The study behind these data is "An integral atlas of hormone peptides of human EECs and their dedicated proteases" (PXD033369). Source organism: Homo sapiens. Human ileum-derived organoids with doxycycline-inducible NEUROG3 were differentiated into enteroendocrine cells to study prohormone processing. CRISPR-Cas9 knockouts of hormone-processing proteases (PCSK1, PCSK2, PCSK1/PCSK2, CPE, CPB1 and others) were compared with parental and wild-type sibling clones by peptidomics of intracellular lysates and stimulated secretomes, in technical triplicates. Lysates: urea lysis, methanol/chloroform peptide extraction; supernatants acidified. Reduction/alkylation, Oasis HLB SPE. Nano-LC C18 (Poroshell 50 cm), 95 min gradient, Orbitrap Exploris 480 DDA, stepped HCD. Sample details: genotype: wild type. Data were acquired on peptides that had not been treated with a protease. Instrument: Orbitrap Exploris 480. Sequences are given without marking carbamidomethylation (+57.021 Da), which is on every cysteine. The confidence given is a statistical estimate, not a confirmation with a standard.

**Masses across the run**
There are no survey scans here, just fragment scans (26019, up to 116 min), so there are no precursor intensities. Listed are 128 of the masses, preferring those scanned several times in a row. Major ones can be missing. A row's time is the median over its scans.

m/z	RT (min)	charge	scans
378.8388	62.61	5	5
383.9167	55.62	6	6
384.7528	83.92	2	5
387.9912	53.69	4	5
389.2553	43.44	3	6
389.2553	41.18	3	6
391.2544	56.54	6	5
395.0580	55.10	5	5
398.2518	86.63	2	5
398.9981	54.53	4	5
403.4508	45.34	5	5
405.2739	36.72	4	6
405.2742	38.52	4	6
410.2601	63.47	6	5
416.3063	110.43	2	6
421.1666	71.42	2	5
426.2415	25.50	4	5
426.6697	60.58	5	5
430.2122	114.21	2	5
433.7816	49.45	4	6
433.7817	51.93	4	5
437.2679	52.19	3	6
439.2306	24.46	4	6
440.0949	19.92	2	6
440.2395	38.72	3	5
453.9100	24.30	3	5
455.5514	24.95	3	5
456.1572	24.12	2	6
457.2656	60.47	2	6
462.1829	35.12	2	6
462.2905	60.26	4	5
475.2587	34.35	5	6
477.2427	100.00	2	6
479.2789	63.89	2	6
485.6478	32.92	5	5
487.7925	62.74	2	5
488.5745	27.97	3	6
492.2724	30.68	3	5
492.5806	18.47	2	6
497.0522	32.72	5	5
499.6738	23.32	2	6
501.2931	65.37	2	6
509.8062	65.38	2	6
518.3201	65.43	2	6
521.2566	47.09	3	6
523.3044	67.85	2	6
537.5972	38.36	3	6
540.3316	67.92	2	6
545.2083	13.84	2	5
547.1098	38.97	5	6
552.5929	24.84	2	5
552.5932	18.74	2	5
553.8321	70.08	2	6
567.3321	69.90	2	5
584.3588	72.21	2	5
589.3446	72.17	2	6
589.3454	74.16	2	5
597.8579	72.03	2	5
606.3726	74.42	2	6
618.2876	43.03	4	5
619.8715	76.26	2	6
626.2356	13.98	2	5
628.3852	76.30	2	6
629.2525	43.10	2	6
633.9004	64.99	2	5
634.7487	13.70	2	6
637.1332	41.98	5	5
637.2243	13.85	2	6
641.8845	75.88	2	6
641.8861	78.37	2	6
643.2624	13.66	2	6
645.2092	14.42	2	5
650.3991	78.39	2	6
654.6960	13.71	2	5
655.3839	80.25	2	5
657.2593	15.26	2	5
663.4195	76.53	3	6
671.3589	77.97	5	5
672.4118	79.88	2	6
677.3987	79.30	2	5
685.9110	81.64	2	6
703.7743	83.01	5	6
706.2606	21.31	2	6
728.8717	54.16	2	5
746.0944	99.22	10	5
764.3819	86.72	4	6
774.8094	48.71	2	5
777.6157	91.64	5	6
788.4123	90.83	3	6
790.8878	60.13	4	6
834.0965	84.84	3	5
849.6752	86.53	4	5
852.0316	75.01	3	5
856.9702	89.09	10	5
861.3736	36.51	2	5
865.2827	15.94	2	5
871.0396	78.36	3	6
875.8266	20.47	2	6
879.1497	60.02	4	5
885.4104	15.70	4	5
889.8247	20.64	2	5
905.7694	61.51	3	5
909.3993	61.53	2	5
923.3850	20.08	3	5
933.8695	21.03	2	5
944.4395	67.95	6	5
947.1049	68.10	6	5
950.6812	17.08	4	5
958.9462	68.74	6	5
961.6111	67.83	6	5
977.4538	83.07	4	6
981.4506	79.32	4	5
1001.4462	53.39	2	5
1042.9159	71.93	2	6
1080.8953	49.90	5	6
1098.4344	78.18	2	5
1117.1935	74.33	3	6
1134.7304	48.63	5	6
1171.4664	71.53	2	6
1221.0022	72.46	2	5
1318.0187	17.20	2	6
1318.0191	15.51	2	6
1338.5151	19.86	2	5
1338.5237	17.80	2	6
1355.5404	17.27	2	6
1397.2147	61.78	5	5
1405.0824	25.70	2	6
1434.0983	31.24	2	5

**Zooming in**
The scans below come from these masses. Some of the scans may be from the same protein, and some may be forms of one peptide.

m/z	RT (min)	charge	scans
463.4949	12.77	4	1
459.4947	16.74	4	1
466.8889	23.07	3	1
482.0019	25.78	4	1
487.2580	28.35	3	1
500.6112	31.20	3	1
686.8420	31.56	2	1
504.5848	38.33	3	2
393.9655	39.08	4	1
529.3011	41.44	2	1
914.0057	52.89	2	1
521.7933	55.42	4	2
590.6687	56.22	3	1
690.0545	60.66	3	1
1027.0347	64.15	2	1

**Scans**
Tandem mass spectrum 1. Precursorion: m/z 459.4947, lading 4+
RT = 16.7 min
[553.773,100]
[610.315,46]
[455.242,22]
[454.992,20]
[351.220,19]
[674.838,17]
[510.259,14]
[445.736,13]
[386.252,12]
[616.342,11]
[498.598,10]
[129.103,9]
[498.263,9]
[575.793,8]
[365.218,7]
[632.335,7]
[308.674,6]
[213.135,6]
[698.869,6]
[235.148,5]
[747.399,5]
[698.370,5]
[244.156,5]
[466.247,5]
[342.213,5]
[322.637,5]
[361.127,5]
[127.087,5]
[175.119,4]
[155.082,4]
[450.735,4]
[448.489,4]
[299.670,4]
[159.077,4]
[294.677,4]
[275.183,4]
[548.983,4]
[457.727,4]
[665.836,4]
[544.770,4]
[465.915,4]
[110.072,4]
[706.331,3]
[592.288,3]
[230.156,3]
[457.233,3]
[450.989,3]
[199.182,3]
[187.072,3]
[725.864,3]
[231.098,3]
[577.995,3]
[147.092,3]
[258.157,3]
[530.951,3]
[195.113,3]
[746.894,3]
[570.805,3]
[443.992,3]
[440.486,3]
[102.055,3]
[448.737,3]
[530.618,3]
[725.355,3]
Peak labels: 175.119 is y_1, 445.736 is y_7²⁺, 510.259 is y_8²⁺, 553.773 is y_9²⁺, 610.315 is y_10²⁺, 674.838 is y_11²⁺, 725.355 is y_12²⁺, 258.157 is b_2, 386.252 is b_3, 244.156 is b_4²⁺, 616.342 is b_5, 308.674 is b_5²⁺, 365.218 is b_6²⁺, 544.770 is y_9-H2O²⁺, 665.836 is y_11-H2O²⁺, 235.148 is b_4-H2O²⁺, 299.670 is b_5-H2O²⁺, 454.992 is p-H2O⁴⁺, 455.242 is p-NH3⁴⁺, 231.098 is int TE, 102.055 is E immonium, 725.864 is y_12²⁺ M+1
Possible peptides:
1. RTKTEISEMNRNISR, probability 0.99
Protein: Keratin, type II cytoskeletal 8 (KRT8, P05787) (or a close relative)

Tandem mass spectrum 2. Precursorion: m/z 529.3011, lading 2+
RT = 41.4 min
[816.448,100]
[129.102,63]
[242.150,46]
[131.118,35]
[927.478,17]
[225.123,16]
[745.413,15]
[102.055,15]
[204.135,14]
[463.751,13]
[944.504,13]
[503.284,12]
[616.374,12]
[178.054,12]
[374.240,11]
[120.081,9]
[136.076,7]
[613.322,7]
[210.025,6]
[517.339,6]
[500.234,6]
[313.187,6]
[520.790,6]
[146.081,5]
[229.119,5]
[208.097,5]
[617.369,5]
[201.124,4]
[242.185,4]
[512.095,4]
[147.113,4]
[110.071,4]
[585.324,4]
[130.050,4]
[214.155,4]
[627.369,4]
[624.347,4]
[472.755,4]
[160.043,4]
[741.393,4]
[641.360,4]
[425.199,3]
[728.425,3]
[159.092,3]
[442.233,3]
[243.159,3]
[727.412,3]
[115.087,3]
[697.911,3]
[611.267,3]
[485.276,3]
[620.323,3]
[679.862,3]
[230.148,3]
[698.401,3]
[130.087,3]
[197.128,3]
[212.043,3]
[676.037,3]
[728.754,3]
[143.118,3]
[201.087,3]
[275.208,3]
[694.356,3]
Peak labels: 204.135 is y_2, 374.240 is y_4, 503.284 is y_5, 616.374 is y_6, 745.413 is y_7, 816.448 is y_8, 944.504 is y_9, 472.755 is y_9²⁺, 242.150 is b_2, 313.187 is b_3, 442.233 is b_4, 485.276 is y_5-H2O, 927.478 is y_9-NH3, 463.751 is y_9-H2O²⁺, 225.123 is b_2-NH3, 425.199 is b_4-NH3, 214.155 is a_2, 520.790 is p-NH3²⁺, 201.087 is int AE, 242.185 is int LK, 102.055 is E immonium
Possible peptides:
1. LQAEIEGLKG, probability 0.99
Protein: Keratin, type II cytoskeletal 8 (KRT8, P05787) (or a close relative)

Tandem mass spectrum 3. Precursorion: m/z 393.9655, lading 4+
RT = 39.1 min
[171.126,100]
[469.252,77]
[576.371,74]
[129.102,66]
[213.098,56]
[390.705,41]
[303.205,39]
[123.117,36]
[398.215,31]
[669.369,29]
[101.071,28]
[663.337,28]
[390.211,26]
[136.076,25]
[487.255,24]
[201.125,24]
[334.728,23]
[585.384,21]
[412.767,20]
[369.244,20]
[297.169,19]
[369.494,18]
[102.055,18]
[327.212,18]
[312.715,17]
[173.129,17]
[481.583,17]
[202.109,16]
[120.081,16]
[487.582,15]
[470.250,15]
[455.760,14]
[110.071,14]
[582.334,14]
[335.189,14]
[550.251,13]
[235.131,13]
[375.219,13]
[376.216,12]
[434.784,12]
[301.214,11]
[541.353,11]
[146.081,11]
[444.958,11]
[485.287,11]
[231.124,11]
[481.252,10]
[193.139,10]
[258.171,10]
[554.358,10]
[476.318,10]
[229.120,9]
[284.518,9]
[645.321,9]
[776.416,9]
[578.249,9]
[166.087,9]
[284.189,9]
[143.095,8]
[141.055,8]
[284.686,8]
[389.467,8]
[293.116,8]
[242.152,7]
Peak labels: 213.098 is y_2, 398.215 is y_4, 469.252 is y_5, 235.131 is y_5²⁺, 582.334 is y_6, 669.369 is y_7, 335.189 is y_7²⁺, 455.760 is y_9²⁺, 487.255 is y_13³⁺, 663.337 is b_5, 776.416 is b_6, 390.211 is y_8-H2O²⁺, 390.705 is y_8-NH3²⁺, 645.321 is b_5-H2O, 389.467 is p-H2O⁴⁺, 242.152 is int LAG, 550.251 is int KYEE, 101.071 is Q immonium, 102.055 is E immonium, 110.071 is H immonium, 136.076 is Y immonium
Possible peptides:
1. IKYEELQSLAGKHG, probability 0.99
Protein: Keratin, type II cytoskeletal 8 (KRT8, P05787) (or a close relative)

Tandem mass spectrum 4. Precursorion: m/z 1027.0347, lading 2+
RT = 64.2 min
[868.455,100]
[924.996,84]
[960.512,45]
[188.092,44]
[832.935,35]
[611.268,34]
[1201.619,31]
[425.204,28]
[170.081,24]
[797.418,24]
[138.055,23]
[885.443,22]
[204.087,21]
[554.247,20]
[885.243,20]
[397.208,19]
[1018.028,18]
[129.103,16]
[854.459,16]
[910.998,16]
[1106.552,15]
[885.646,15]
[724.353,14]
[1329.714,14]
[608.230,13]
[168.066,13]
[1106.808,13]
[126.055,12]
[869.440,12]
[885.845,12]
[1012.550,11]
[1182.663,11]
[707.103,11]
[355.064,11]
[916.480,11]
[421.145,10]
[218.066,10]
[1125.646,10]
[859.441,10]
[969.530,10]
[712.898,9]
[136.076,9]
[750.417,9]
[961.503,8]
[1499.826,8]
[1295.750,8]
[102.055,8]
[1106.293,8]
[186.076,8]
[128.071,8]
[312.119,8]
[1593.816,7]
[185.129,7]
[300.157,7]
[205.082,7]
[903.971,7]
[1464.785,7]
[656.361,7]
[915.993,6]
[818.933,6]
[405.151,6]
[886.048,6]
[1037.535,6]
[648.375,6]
Peak labels: 205.082 is y_2, 1201.619 is y_12, 1329.714 is y_13, 1499.826 is y_15, 750.417 is y_15²⁺, 312.119 is b_3, 425.204 is b_4, 554.247 is b_5, 611.268 is b_6, 724.353 is b_7, 1037.535 is b_10, 1464.785 is b_14, 1593.816 is b_15, 797.418 is b_15²⁺, 832.935 is b_16²⁺, 868.455 is b_17²⁺, 924.996 is b_18²⁺, 960.512 is b_19²⁺, 300.157 is y_3-H2O, 656.361 is y_13-H2O²⁺, 712.898 is y_14-H2O²⁺, 859.441 is b_17-H2O²⁺, 915.993 is b_18-H2O²⁺, 916.480 is b_18-NH3²⁺, 397.208 is a_4, 1018.028 is p-H2O²⁺, 185.129 is int AI, 102.055 is E immonium
Possible peptides:
1. [Gln->pyro-Glu]-QAEIEGLKGQRASLEAAIAD, probability 0.99
Protein: Keratin, type II cytoskeletal 8 (KRT8, P05787) (or a close relative)

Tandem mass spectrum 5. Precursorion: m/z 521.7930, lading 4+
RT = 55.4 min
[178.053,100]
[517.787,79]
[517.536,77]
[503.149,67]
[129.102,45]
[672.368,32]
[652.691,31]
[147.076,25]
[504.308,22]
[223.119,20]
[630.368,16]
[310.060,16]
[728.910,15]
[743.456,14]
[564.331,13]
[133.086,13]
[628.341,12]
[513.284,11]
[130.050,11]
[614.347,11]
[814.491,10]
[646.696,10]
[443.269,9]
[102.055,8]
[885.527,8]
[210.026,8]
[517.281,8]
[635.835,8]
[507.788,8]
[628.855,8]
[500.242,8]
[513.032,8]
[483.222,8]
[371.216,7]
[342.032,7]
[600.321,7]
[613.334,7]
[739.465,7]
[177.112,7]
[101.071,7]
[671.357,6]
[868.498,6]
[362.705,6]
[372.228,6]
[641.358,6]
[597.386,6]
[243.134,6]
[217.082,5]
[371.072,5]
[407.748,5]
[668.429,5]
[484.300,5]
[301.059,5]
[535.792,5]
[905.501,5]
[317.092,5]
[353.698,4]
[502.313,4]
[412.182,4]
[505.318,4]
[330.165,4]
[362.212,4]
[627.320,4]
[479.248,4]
Peak labels: 147.076 is y_1, 502.313 is y_4, 630.368 is y_5, 743.456 is y_6, 372.228 is y_6²⁺, 814.491 is y_7, 407.748 is y_7²⁺, 885.527 is y_8, 443.269 is y_8²⁺, 507.788 is y_9²⁺, 564.331 is y_10²⁺, 628.855 is y_11²⁺, 672.368 is y_12²⁺, 728.910 is y_13²⁺, 614.347 is y_17³⁺, 652.691 is y_18³⁺, 500.242 is b_5, 628.341 is b_6, 371.216 is b_7²⁺, 479.248 is b_9²⁺, 535.792 is b_10²⁺, 600.321 is b_11²⁺, 635.835 is b_12²⁺, 671.357 is b_13²⁺, 905.501 is b_17²⁺, 646.696 is b_18³⁺, 130.050 is y_1-NH3, 484.300 is y_4-H2O, 613.334 is y_5-NH3, 868.498 is y_8-NH3, 412.182 is b_4-NH3, 483.222 is b_5-NH3, 362.212 is b_7-H2O²⁺, 362.705 is b_7-NH3²⁺, 627.320 is b_12-NH3²⁺, 517.281 is p-H2O⁴⁺, 517.536 is p-NH3⁴⁺, 217.082 is int SE, 243.134 is int EL, 330.165 is int LSE, 101.071 is Q immonium, 102.055 is E immonium, 517.787 is p-NH3⁴⁺ M+1
Possible peptides:
1. KDANAKLSELEAALQRAKQ, probability 0.99
Protein: Keratin, type II cytoskeletal 8 (KRT8, P05787) (or a close relative)

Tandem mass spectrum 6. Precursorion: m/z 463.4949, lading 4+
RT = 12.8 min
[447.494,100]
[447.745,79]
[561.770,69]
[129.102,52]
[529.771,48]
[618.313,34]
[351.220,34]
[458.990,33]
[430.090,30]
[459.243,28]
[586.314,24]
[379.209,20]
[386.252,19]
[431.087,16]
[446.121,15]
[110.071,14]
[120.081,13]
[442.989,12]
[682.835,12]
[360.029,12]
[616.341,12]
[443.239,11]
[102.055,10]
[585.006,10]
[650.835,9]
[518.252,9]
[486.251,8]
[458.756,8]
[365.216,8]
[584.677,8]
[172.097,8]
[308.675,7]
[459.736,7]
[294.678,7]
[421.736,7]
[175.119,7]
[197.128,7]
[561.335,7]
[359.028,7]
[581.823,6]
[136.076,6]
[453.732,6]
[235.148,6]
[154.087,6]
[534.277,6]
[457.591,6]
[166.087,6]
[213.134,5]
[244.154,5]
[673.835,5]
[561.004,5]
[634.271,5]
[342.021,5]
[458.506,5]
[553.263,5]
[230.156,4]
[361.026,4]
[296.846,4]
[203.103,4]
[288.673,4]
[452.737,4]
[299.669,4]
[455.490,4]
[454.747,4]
Against scan 1, this peptide measures about 16.00 Da heavier. The peaks in common include that scan's b_3, b_4²⁺, b_5, b_5²⁺, b_6²⁺ and y_1. Moved by the same mass, divided by the ion's charge: that scan's y_7²⁺ to 453.732, y_8²⁺ to 518.252, y_9²⁺ to 561.770, y_10²⁺ to 618.313, y_11²⁺ to 682.835.
Peak labels: 175.119 is y_1, 453.732 is y_7²⁺, 518.252 is y_8²⁺, 561.770 is y_9²⁺, 618.313 is y_10²⁺, 682.835 is y_11²⁺, 386.252 is b_3, 244.154 is b_4²⁺, 616.341 is b_5, 308.675 is b_5²⁺, 365.216 is b_6²⁺, 421.736 is y_7-CH4SO²⁺, 486.251 is y_8-CH4SO²⁺, 529.771 is y_9-CH4SO²⁺, 553.263 is y_9-NH3²⁺, 586.314 is y_10-CH4SO²⁺, 650.835 is y_11-CH4SO²⁺, 673.835 is y_11-H2O²⁺, 235.148 is b_4-H2O²⁺, 299.669 is b_5-H2O²⁺, 447.494 is p-CH4SO⁴⁺, 458.990 is p-H2O⁴⁺, 459.243 is p-NH3⁴⁺, 102.055 is E immonium, 447.745 is p-CH4SO⁴⁺ M+1
Possible peptides:
1. RTKTEISEM[Oxidation]NRNISR, probability 0.99
Protein: Keratin, type II cytoskeletal 8 (KRT8, P05787) (or a close relative)

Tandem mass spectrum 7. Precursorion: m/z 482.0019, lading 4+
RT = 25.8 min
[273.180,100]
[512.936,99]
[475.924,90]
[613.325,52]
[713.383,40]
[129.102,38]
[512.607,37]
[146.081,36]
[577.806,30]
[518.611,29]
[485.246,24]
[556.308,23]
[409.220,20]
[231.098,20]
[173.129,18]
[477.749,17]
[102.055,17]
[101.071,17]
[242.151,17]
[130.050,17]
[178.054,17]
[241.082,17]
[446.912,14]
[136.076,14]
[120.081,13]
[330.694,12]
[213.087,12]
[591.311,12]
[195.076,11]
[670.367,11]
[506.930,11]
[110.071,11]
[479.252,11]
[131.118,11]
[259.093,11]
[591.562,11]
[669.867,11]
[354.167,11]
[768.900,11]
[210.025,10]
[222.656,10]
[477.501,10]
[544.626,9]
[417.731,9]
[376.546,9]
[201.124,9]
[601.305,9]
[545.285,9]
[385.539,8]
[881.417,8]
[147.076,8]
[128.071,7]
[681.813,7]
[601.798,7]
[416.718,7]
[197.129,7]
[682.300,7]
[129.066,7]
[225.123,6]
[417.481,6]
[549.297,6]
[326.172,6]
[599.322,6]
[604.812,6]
Peak labels: 273.180 is y_4²⁺, 330.694 is y_5²⁺, 416.718 is y_7²⁺, 485.246 is y_8²⁺, 549.297 is y_9²⁺, 577.806 is y_10²⁺, 385.539 is y_10³⁺, 613.325 is y_11²⁺, 409.220 is y_11³⁺, 669.867 is y_12²⁺, 446.912 is y_12³⁺, 713.383 is y_13²⁺, 475.924 is y_13³⁺, 518.611 is y_14³⁺, 556.308 is y_15³⁺, 417.481 is y_15⁴⁺, 599.322 is y_16³⁺, 259.093 is b_2, 604.812 is y_11-NH3²⁺, 768.900 is y_14-NH3²⁺, 241.082 is b_2-H2O, 354.167 is b_3-H2O, 681.813 is b_13-H2O²⁺, 102.055 is a_1, 231.098 is a_2, 477.501 is p-H2O⁴⁺, 477.749 is p-NH3⁴⁺, 129.066 is int AG, 173.129 is int SL-CO, 201.124 is int SL, 242.151 is int LQ, 101.071 is Q immonium, 110.071 is H immonium, 417.731 is y_15⁴⁺ M+1, 670.367 is y_12²⁺ M+1
Possible peptides:
1. EELQSLAGKHGDDLRRT, probability 0.99
Protein: Keratin, type II cytoskeletal 8 (KRT8, P05787) (or a close relative)

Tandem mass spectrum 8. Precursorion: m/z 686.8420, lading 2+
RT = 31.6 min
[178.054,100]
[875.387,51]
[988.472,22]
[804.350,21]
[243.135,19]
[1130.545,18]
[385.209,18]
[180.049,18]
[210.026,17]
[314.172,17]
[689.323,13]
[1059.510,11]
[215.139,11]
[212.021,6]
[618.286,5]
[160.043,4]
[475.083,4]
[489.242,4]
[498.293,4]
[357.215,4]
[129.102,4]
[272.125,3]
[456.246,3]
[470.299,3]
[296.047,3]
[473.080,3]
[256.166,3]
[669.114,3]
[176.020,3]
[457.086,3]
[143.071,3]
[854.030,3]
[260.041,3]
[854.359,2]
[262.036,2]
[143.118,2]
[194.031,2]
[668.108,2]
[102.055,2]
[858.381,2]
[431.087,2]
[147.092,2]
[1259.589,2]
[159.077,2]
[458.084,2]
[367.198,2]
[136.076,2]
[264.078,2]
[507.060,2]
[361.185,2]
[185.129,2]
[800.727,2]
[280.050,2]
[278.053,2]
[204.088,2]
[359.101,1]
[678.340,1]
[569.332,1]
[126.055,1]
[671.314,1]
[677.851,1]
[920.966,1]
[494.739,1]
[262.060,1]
Peak labels: 361.185 is y_3, 489.242 is y_4, 618.286 is y_5, 689.323 is y_6, 804.350 is y_7, 875.387 is y_8, 988.472 is y_9, 494.739 is y_9²⁺, 1059.510 is y_10, 1130.545 is y_11, 1259.589 is y_12, 243.135 is b_2, 314.172 is b_3, 385.209 is b_4, 498.293 is b_5, 569.332 is b_6, 671.314 is y_6-H2O, 367.198 is b_4-H2O, 215.139 is a_2, 357.215 is a_4, 470.299 is a_5, 185.129 is int AI, 256.166 is int AAI, 272.125 is int EAA, 102.055 is E immonium
Possible peptides:
1. LEAAIADAEQRGE, probability 0.99
Protein: Keratin, type II cytoskeletal 8 (KRT8, P05787) (or a close relative)

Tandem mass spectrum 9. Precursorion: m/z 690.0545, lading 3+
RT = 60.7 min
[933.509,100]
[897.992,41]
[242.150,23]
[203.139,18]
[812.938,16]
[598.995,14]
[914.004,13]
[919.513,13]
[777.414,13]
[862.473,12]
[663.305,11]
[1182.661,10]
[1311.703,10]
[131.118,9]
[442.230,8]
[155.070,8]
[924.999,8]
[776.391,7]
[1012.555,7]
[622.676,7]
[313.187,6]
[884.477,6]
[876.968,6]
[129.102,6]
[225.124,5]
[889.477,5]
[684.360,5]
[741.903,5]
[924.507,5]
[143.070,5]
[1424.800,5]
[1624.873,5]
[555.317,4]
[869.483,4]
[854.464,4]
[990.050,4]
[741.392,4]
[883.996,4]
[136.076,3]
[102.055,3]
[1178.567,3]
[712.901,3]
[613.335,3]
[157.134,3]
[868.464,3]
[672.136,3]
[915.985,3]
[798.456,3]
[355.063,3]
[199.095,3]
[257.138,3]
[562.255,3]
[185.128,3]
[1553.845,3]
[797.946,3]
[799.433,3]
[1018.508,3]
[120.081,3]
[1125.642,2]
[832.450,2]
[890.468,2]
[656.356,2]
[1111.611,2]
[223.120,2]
Against scan 2, the neutral mass is about 1010.55 Da heavier. Recurring here: scan 2's b_2, b_3 and b_4.
Peak labels: 203.139 is y_2, 914.004 is y_18²⁺, 242.150 is b_2, 313.187 is b_3, 442.230 is b_4, 555.317 is b_5, 684.360 is b_6, 854.464 is b_8, 797.946 is b_15²⁺, 862.473 is b_16²⁺, 897.992 is b_17²⁺, 933.509 is b_18²⁺, 990.050 is b_19²⁺, 185.128 is y_2-H2O, 656.356 is y_7-H2O, 869.483 is y_17-H2O²⁺, 225.124 is b_2-NH3, 889.477 is b_17-NH3²⁺, 924.507 is b_18-H2O²⁺, 924.999 is b_18-NH3²⁺, 102.055 is E immonium
Possible peptides:
1. LQAEIEGLKGQRASLEAAIA, probability 0.99
Protein: Keratin, type II cytoskeletal 8 (KRT8, P05787) (or a close relative)

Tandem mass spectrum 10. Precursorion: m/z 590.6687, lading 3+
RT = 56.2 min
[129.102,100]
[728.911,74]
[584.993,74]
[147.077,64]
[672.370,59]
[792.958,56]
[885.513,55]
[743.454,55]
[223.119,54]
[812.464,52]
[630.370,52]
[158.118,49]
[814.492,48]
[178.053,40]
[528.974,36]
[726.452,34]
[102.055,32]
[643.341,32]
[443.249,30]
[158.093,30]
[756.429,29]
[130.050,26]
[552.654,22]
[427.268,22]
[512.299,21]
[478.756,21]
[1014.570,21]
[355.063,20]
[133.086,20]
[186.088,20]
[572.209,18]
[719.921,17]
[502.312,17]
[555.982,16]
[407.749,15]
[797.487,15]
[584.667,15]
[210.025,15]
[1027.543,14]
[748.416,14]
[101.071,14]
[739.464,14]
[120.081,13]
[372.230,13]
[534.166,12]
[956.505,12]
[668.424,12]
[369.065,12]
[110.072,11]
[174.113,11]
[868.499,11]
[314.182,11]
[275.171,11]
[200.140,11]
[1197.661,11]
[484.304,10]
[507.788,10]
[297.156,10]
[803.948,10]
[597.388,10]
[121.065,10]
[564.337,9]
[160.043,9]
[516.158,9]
Relative to scan 5, this peptide measures about 314.16 Da lighter. The peaks in common include scan 5's y_6, y_6²⁺, y_7, y_7²⁺, y_9²⁺, y_10²⁺, y_12²⁺ and y_13²⁺. Shifted by that mass, divided by the ion's charge: that scan's b_5 to 186.088 (b_2 here), b_6 to 314.182 (b_3 here), b_12²⁺ to 478.756 (b_9²⁺ here), b_17²⁺ to 748.416 (b_14²⁺ here).
Peak labels: 147.077 is y_1, 275.171 is y_2, 502.312 is y_4, 630.370 is y_5, 743.454 is y_6, 372.230 is y_6²⁺, 814.492 is y_7, 407.749 is y_7²⁺, 1014.570 is y_9, 507.788 is y_9²⁺, 564.337 is y_10²⁺, 672.370 is y_12²⁺, 728.911 is y_13²⁺, 792.958 is y_14²⁺, 528.974 is y_14³⁺, 552.654 is y_15³⁺, 186.088 is b_2, 314.182 is b_3, 427.268 is b_4, 643.341 is b_6, 756.429 is b_7, 956.505 is b_9, 478.756 is b_9²⁺, 1027.543 is b_10, 748.416 is b_14²⁺, 812.464 is b_15²⁺, 130.050 is y_1-NH3, 484.304 is y_4-H2O, 868.499 is y_8-NH3, 297.156 is b_3-NH3, 803.948 is b_15-NH3²⁺, 158.093 is a_2, 584.667 is p-H2O³⁺, 584.993 is p-NH3³⁺, 200.140 is int AK, 443.249 is int LSEL, 101.071 is Q immonium, 102.055 is E immonium
Possible peptides:
1. NAKLSELEAALQRAKQ, probability 0.99
Protein: Keratin, type II cytoskeletal 8 (KRT8, P05787) (or a close relative)

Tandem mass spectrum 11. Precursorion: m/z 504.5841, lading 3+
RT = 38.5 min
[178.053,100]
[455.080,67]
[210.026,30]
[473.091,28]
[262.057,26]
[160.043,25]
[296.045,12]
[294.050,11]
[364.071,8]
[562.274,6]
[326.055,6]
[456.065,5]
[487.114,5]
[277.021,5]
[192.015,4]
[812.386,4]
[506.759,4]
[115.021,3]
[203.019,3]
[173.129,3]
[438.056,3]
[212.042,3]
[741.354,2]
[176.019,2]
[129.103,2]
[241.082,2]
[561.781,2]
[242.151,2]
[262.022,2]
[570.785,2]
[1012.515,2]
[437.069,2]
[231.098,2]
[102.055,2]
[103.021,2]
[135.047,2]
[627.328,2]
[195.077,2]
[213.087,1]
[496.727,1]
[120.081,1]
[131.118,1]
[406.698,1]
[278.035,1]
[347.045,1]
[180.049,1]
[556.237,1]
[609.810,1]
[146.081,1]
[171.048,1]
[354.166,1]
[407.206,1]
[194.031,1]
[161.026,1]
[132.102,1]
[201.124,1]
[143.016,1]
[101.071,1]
Peak labels: 132.102 is y_1, 556.237 is y_5, 741.354 is y_7, 812.386 is y_8, 406.698 is y_8²⁺, 1012.515 is y_10, 506.759 is y_10²⁺, 570.785 is y_11²⁺, 627.328 is y_12²⁺, 561.781 is y_11-H2O²⁺, 562.274 is y_11-NH3²⁺, 241.082 is b_2-H2O, 354.166 is b_3-H2O, 102.055 is a_1, 231.098 is a_2, 101.071 is Q immonium
Possible peptides:
1. EELQSLAGKHGDDL, probability 0.90
Protein: Keratin, type II cytoskeletal 8 (KRT8, P05787) (or a close relative)

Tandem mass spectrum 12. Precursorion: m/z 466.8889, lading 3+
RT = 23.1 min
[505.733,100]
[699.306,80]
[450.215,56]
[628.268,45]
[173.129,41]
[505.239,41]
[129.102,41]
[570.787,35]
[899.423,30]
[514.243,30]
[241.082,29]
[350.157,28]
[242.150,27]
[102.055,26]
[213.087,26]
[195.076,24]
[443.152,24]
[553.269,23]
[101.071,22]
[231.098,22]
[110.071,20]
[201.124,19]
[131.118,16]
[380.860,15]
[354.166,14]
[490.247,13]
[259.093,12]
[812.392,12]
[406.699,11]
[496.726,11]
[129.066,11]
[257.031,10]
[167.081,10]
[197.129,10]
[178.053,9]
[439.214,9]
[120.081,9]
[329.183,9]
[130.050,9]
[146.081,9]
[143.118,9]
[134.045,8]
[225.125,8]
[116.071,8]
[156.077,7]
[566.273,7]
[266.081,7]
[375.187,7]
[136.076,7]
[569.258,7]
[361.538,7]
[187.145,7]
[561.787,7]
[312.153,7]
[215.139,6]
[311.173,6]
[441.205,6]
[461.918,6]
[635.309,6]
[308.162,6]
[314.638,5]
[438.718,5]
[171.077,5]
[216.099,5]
Against scan 11, this peptide measures about 113.09 Da lighter. Shifted by that mass, divided by the ion's charge: that scan's y_5 to 443.152 (y_4 here), y_7 to 628.268 (y_6 here), y_8 to 699.306 (y_7 here), y_8²⁺ to 350.157 (y_7²⁺ here), y_10 to 899.423 (y_9 here).
Peak labels: 134.045 is y_1, 443.152 is y_4, 628.268 is y_6, 314.638 is y_6²⁺, 699.306 is y_7, 350.157 is y_7²⁺, 812.392 is y_8, 406.699 is y_8²⁺, 899.423 is y_9, 450.215 is y_9²⁺, 514.243 is y_10²⁺, 570.787 is y_11²⁺, 380.860 is y_11³⁺, 635.309 is y_12²⁺, 259.093 is b_2, 441.205 is y_9-H2O²⁺, 505.239 is y_10-H2O²⁺, 505.733 is y_10-NH3²⁺, 561.787 is y_11-H2O²⁺, 241.082 is b_2-H2O, 354.166 is b_3-H2O, 569.258 is b_5-H2O, 102.055 is a_1, 231.098 is a_2, 129.066 is int AG, 173.129 is int SL-CO, 201.124 is int SL, 216.099 is int QS, 242.150 is int LQ, 311.173 is int LQS-H2O, 329.183 is int LQS, 101.071 is Q immonium, 110.071 is H immonium
Possible peptides:
1. EELQSLAGKHGDD, probability 0.99
Protein: Keratin, type II cytoskeletal 8 (KRT8, P05787) (or a close relative)

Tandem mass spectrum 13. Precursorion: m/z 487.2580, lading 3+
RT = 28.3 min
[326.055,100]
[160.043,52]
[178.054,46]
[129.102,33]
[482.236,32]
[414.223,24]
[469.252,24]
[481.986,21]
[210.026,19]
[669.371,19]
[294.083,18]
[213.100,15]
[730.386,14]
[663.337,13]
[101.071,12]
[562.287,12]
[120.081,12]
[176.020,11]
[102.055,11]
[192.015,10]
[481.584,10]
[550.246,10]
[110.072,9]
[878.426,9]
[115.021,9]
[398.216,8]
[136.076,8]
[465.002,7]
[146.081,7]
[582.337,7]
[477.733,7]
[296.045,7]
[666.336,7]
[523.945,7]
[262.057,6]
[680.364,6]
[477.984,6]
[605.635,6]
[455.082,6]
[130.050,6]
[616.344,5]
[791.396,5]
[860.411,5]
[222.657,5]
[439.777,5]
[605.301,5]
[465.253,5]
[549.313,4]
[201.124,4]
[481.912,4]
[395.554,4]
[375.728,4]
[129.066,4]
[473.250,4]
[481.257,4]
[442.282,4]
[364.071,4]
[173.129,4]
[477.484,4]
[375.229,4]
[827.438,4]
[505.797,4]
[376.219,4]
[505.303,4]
Against scan 3, the neutral mass is about 113.08 Da lighter. The peaks in common include scan 3's y_2, y_4, y_5, y_6 and y_7. Moved by the same mass: scan 3's b_5 to 550.246 (b_4 here), b_6 to 663.337 (b_5 here).
Peak labels: 213.100 is y_2, 398.216 is y_4, 469.252 is y_5, 582.337 is y_6, 669.371 is y_7, 666.336 is y_12²⁺, 550.246 is b_4, 663.337 is b_5, 791.396 is b_6, 878.426 is b_7, 860.411 is b_7-H2O, 481.257 is p-H2O³⁺, 481.584 is p-NH3³⁺, 730.386 is p²⁺, 101.071 is Q immonium, 102.055 is E immonium, 110.072 is H immonium, 136.076 is Y immonium
Possible peptides:
1. KYEELQSLAGKHG, probability 0.99
Protein: Keratin, type II cytoskeletal 8 (KRT8, P05787) (or a close relative)

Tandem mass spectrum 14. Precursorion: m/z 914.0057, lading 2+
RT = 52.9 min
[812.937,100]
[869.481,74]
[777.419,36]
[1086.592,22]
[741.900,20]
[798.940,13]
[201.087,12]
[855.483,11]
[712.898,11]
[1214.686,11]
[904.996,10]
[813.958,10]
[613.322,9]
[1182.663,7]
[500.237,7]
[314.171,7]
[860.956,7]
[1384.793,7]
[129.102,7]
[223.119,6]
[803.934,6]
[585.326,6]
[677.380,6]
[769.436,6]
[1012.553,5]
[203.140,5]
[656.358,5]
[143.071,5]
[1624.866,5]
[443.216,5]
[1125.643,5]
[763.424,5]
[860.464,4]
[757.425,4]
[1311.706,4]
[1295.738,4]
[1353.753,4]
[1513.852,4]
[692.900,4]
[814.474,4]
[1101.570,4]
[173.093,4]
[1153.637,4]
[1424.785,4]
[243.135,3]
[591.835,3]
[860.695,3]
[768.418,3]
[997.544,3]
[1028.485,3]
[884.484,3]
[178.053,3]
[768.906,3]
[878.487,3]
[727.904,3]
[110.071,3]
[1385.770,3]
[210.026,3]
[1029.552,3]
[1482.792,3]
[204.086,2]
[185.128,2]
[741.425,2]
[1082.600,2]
Against scan 9, this peptide measures about 241.14 Da lighter. Recurring here: scan 9's y_2. Moved by the same mass, divided by the ion's charge: that scan's b_4 to 201.087 (b_2 here), b_5 to 314.171 (b_3 here), b_6 to 443.216 (b_4 here), b_8 to 613.322 (b_6 here), b_15²⁺ to 677.380 (b_13²⁺ here).
Peak labels: 203.140 is y_2, 1086.592 is y_11, 1214.686 is y_12, 1384.793 is y_14, 692.900 is y_14²⁺, 1513.852 is y_15, 757.425 is y_15²⁺, 813.958 is y_16²⁺, 878.487 is y_17²⁺, 201.087 is b_2, 314.171 is b_3, 443.216 is b_4, 500.237 is b_5, 613.322 is b_6, 1082.600 is b_10, 1153.637 is b_11, 1353.753 is b_13, 677.380 is b_13²⁺, 1482.792 is b_14, 741.900 is b_14²⁺, 777.419 is b_15²⁺, 1624.866 is b_16, 812.937 is b_16²⁺, 869.481 is b_17²⁺, 185.128 is y_2-H2O, 656.358 is y_7-H2O, 884.484 is y_9-NH3, 1012.553 is y_10-NH3, 768.418 is b_15-H2O²⁺, 768.906 is b_15-NH3²⁺, 803.934 is b_16-H2O²⁺, 173.093 is a_2, 585.326 is a_6, 1125.643 is a_11, 904.996 is p-H2O²⁺, 243.135 is int EI
Possible peptides:
1. AEIEGLKGQRASLEAAIA, probability 0.99
Protein: Keratin, type II cytoskeletal 8 (KRT8, P05787) (or a close relative)

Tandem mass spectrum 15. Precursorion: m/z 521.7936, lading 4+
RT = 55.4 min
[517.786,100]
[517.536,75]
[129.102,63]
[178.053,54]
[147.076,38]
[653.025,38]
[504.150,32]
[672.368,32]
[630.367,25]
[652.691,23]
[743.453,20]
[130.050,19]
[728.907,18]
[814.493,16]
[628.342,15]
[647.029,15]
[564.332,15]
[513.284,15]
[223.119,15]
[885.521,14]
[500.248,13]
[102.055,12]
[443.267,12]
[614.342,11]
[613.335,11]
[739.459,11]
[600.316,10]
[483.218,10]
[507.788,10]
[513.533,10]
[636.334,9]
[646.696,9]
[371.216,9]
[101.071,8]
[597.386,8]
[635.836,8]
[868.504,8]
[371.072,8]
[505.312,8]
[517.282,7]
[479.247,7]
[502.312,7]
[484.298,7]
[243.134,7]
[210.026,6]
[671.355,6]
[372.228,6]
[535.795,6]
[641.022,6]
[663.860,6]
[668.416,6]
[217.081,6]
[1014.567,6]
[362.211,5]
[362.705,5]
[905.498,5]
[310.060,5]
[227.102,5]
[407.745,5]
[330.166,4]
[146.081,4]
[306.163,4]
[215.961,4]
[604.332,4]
The same precursor as scan 5 and at about the same time. The peaks in common include that scan's y_8, y_8²⁺, y_9²⁺, y_10²⁺, y_12²⁺, y_13²⁺, y_17³⁺ and y_18³⁺.
Peak labels: 147.076 is y_1, 502.312 is y_4, 630.367 is y_5, 743.453 is y_6, 372.228 is y_6²⁺, 814.493 is y_7, 407.745 is y_7²⁺, 885.521 is y_8, 443.267 is y_8²⁺, 1014.567 is y_9, 507.788 is y_9²⁺, 564.332 is y_10²⁺, 672.368 is y_12²⁺, 728.907 is y_13²⁺, 614.342 is y_17³⁺, 652.691 is y_18³⁺, 500.248 is b_5, 628.342 is b_6, 371.216 is b_7²⁺, 479.247 is b_9²⁺, 535.795 is b_10²⁺, 600.316 is b_11²⁺, 635.836 is b_12²⁺, 671.355 is b_13²⁺, 905.498 is b_17²⁺, 646.696 is b_18³⁺, 130.050 is y_1-NH3, 484.298 is y_4-H2O, 613.335 is y_5-NH3, 868.504 is y_8-NH3, 663.860 is y_12-NH3²⁺, 227.102 is b_2-NH3, 483.218 is b_5-NH3, 306.163 is b_6-NH3²⁺, 362.211 is b_7-H2O²⁺, 362.705 is b_7-NH3²⁺, 517.282 is p-H2O⁴⁺, 517.536 is p-NH3⁴⁺, 217.081 is int SE, 243.134 is int EL, 330.166 is int LSE, 101.071 is Q immonium, 102.055 is E immonium, 517.786 is p-NH3⁴⁺ M+1, 636.334 is b_12²⁺ M+1, 647.029 is b_18³⁺ M+1, 653.025 is y_18³⁺ M+1
Possible peptides:
1. KDANAKLSELEAALQRAKQ, probability 0.99
Protein: Keratin, type II cytoskeletal 8 (KRT8, P05787) (or a close relative)

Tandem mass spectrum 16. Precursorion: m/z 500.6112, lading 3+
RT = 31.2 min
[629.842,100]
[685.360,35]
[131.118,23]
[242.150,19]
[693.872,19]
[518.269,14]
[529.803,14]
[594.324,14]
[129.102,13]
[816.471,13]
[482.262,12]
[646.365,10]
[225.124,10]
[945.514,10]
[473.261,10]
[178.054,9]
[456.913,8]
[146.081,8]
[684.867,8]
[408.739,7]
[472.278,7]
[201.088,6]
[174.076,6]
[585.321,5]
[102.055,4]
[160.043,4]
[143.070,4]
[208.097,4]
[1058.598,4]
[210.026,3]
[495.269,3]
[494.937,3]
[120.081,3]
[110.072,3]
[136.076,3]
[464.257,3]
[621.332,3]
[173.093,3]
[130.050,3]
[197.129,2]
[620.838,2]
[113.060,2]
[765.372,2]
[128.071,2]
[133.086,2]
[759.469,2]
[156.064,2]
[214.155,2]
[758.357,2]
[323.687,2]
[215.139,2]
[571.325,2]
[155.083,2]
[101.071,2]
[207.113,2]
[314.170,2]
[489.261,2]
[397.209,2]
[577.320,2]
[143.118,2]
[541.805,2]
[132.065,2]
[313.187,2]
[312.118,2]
Against scan 2, this peptide measures about 442.22 Da heavier. The peaks in common include that scan's b_2 and b_3. Shifted by that mass, divided by the ion's charge: scan 2's y_2 to 646.365 (y_6 here), y_4 to 816.471 (y_8 here), y_5 to 945.514 (y_9 here), y_6 to 1058.598 (y_10 here), y_9²⁺ to 693.872 (y_13²⁺ here).
Peak labels: 518.269 is y_5, 646.365 is y_6, 323.687 is y_6²⁺, 816.471 is y_8, 408.739 is y_8²⁺, 945.514 is y_9, 473.261 is y_9²⁺, 1058.598 is y_10, 529.803 is y_10²⁺, 594.324 is y_11²⁺, 629.842 is y_12²⁺, 693.872 is y_13²⁺, 242.150 is b_2, 313.187 is b_3, 464.257 is y_9-H2O²⁺, 585.321 is y_11-H2O²⁺, 620.838 is y_12-H2O²⁺, 621.332 is y_12-NH3²⁺, 684.867 is y_13-H2O²⁺, 685.360 is y_13-NH3²⁺, 225.124 is b_2-NH3, 214.155 is a_2, 494.937 is p-NH3³⁺, 173.093 is int AE-CO, 201.088 is int AE, 314.170 is int AEI, 101.071 is Q immonium, 102.055 is E immonium, 495.269 is p-NH3³⁺ M+1
Possible peptides:
1. LQAEIEGLKGQRAS, probability 0.99
Protein: Keratin, type II cytoskeletal 8 (KRT8, P05787) (or a close relative)

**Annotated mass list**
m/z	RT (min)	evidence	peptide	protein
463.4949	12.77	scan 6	RTKTEISEM[Oxidation]NRNISR	KRT8 (or a close relative)
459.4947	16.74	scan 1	RTKTEISEMNRNISR	KRT8 (or a close relative)
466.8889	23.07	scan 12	EELQSLAGKHGDD	KRT8 (or a close relative)
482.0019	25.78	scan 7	EELQSLAGKHGDDLRRT	KRT8 (or a close relative)
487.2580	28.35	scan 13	KYEELQSLAGKHG	KRT8 (or a close relative)
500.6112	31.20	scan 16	LQAEIEGLKGQRAS	KRT8 (or a close relative)
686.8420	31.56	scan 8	LEAAIADAEQRGE	KRT8 (or a close relative)
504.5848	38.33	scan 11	EELQSLAGKHGDDL	KRT8 (or a close relative)
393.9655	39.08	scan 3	IKYEELQSLAGKHG	KRT8 (or a close relative)
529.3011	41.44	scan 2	LQAEIEGLKG	KRT8 (or a close relative)
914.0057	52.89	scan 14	AEIEGLKGQRASLEAAIA	KRT8 (or a close relative)
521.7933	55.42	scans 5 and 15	KDANAKLSELEAALQRAKQ	KRT8 (or a close relative)
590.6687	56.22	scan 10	NAKLSELEAALQRAKQ	KRT8 (or a close relative)
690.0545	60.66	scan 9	LQAEIEGLKGQRASLEAAIA	KRT8 (or a close relative)
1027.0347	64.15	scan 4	[Gln->pyro-Glu]-QAEIEGLKGQRASLEAAIAD	KRT8 (or a close relative)

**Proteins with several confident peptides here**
- Scans 1, 2, 3, 4, 5, 6, 7, 8, 9, 10, 11, 12, 13, 14, 15 and 16: 14 peptides of Keratin, type II cytoskeletal 8 (KRT8, P05787). These scans cover residues 284-343 and 347-365 of its 483 residues.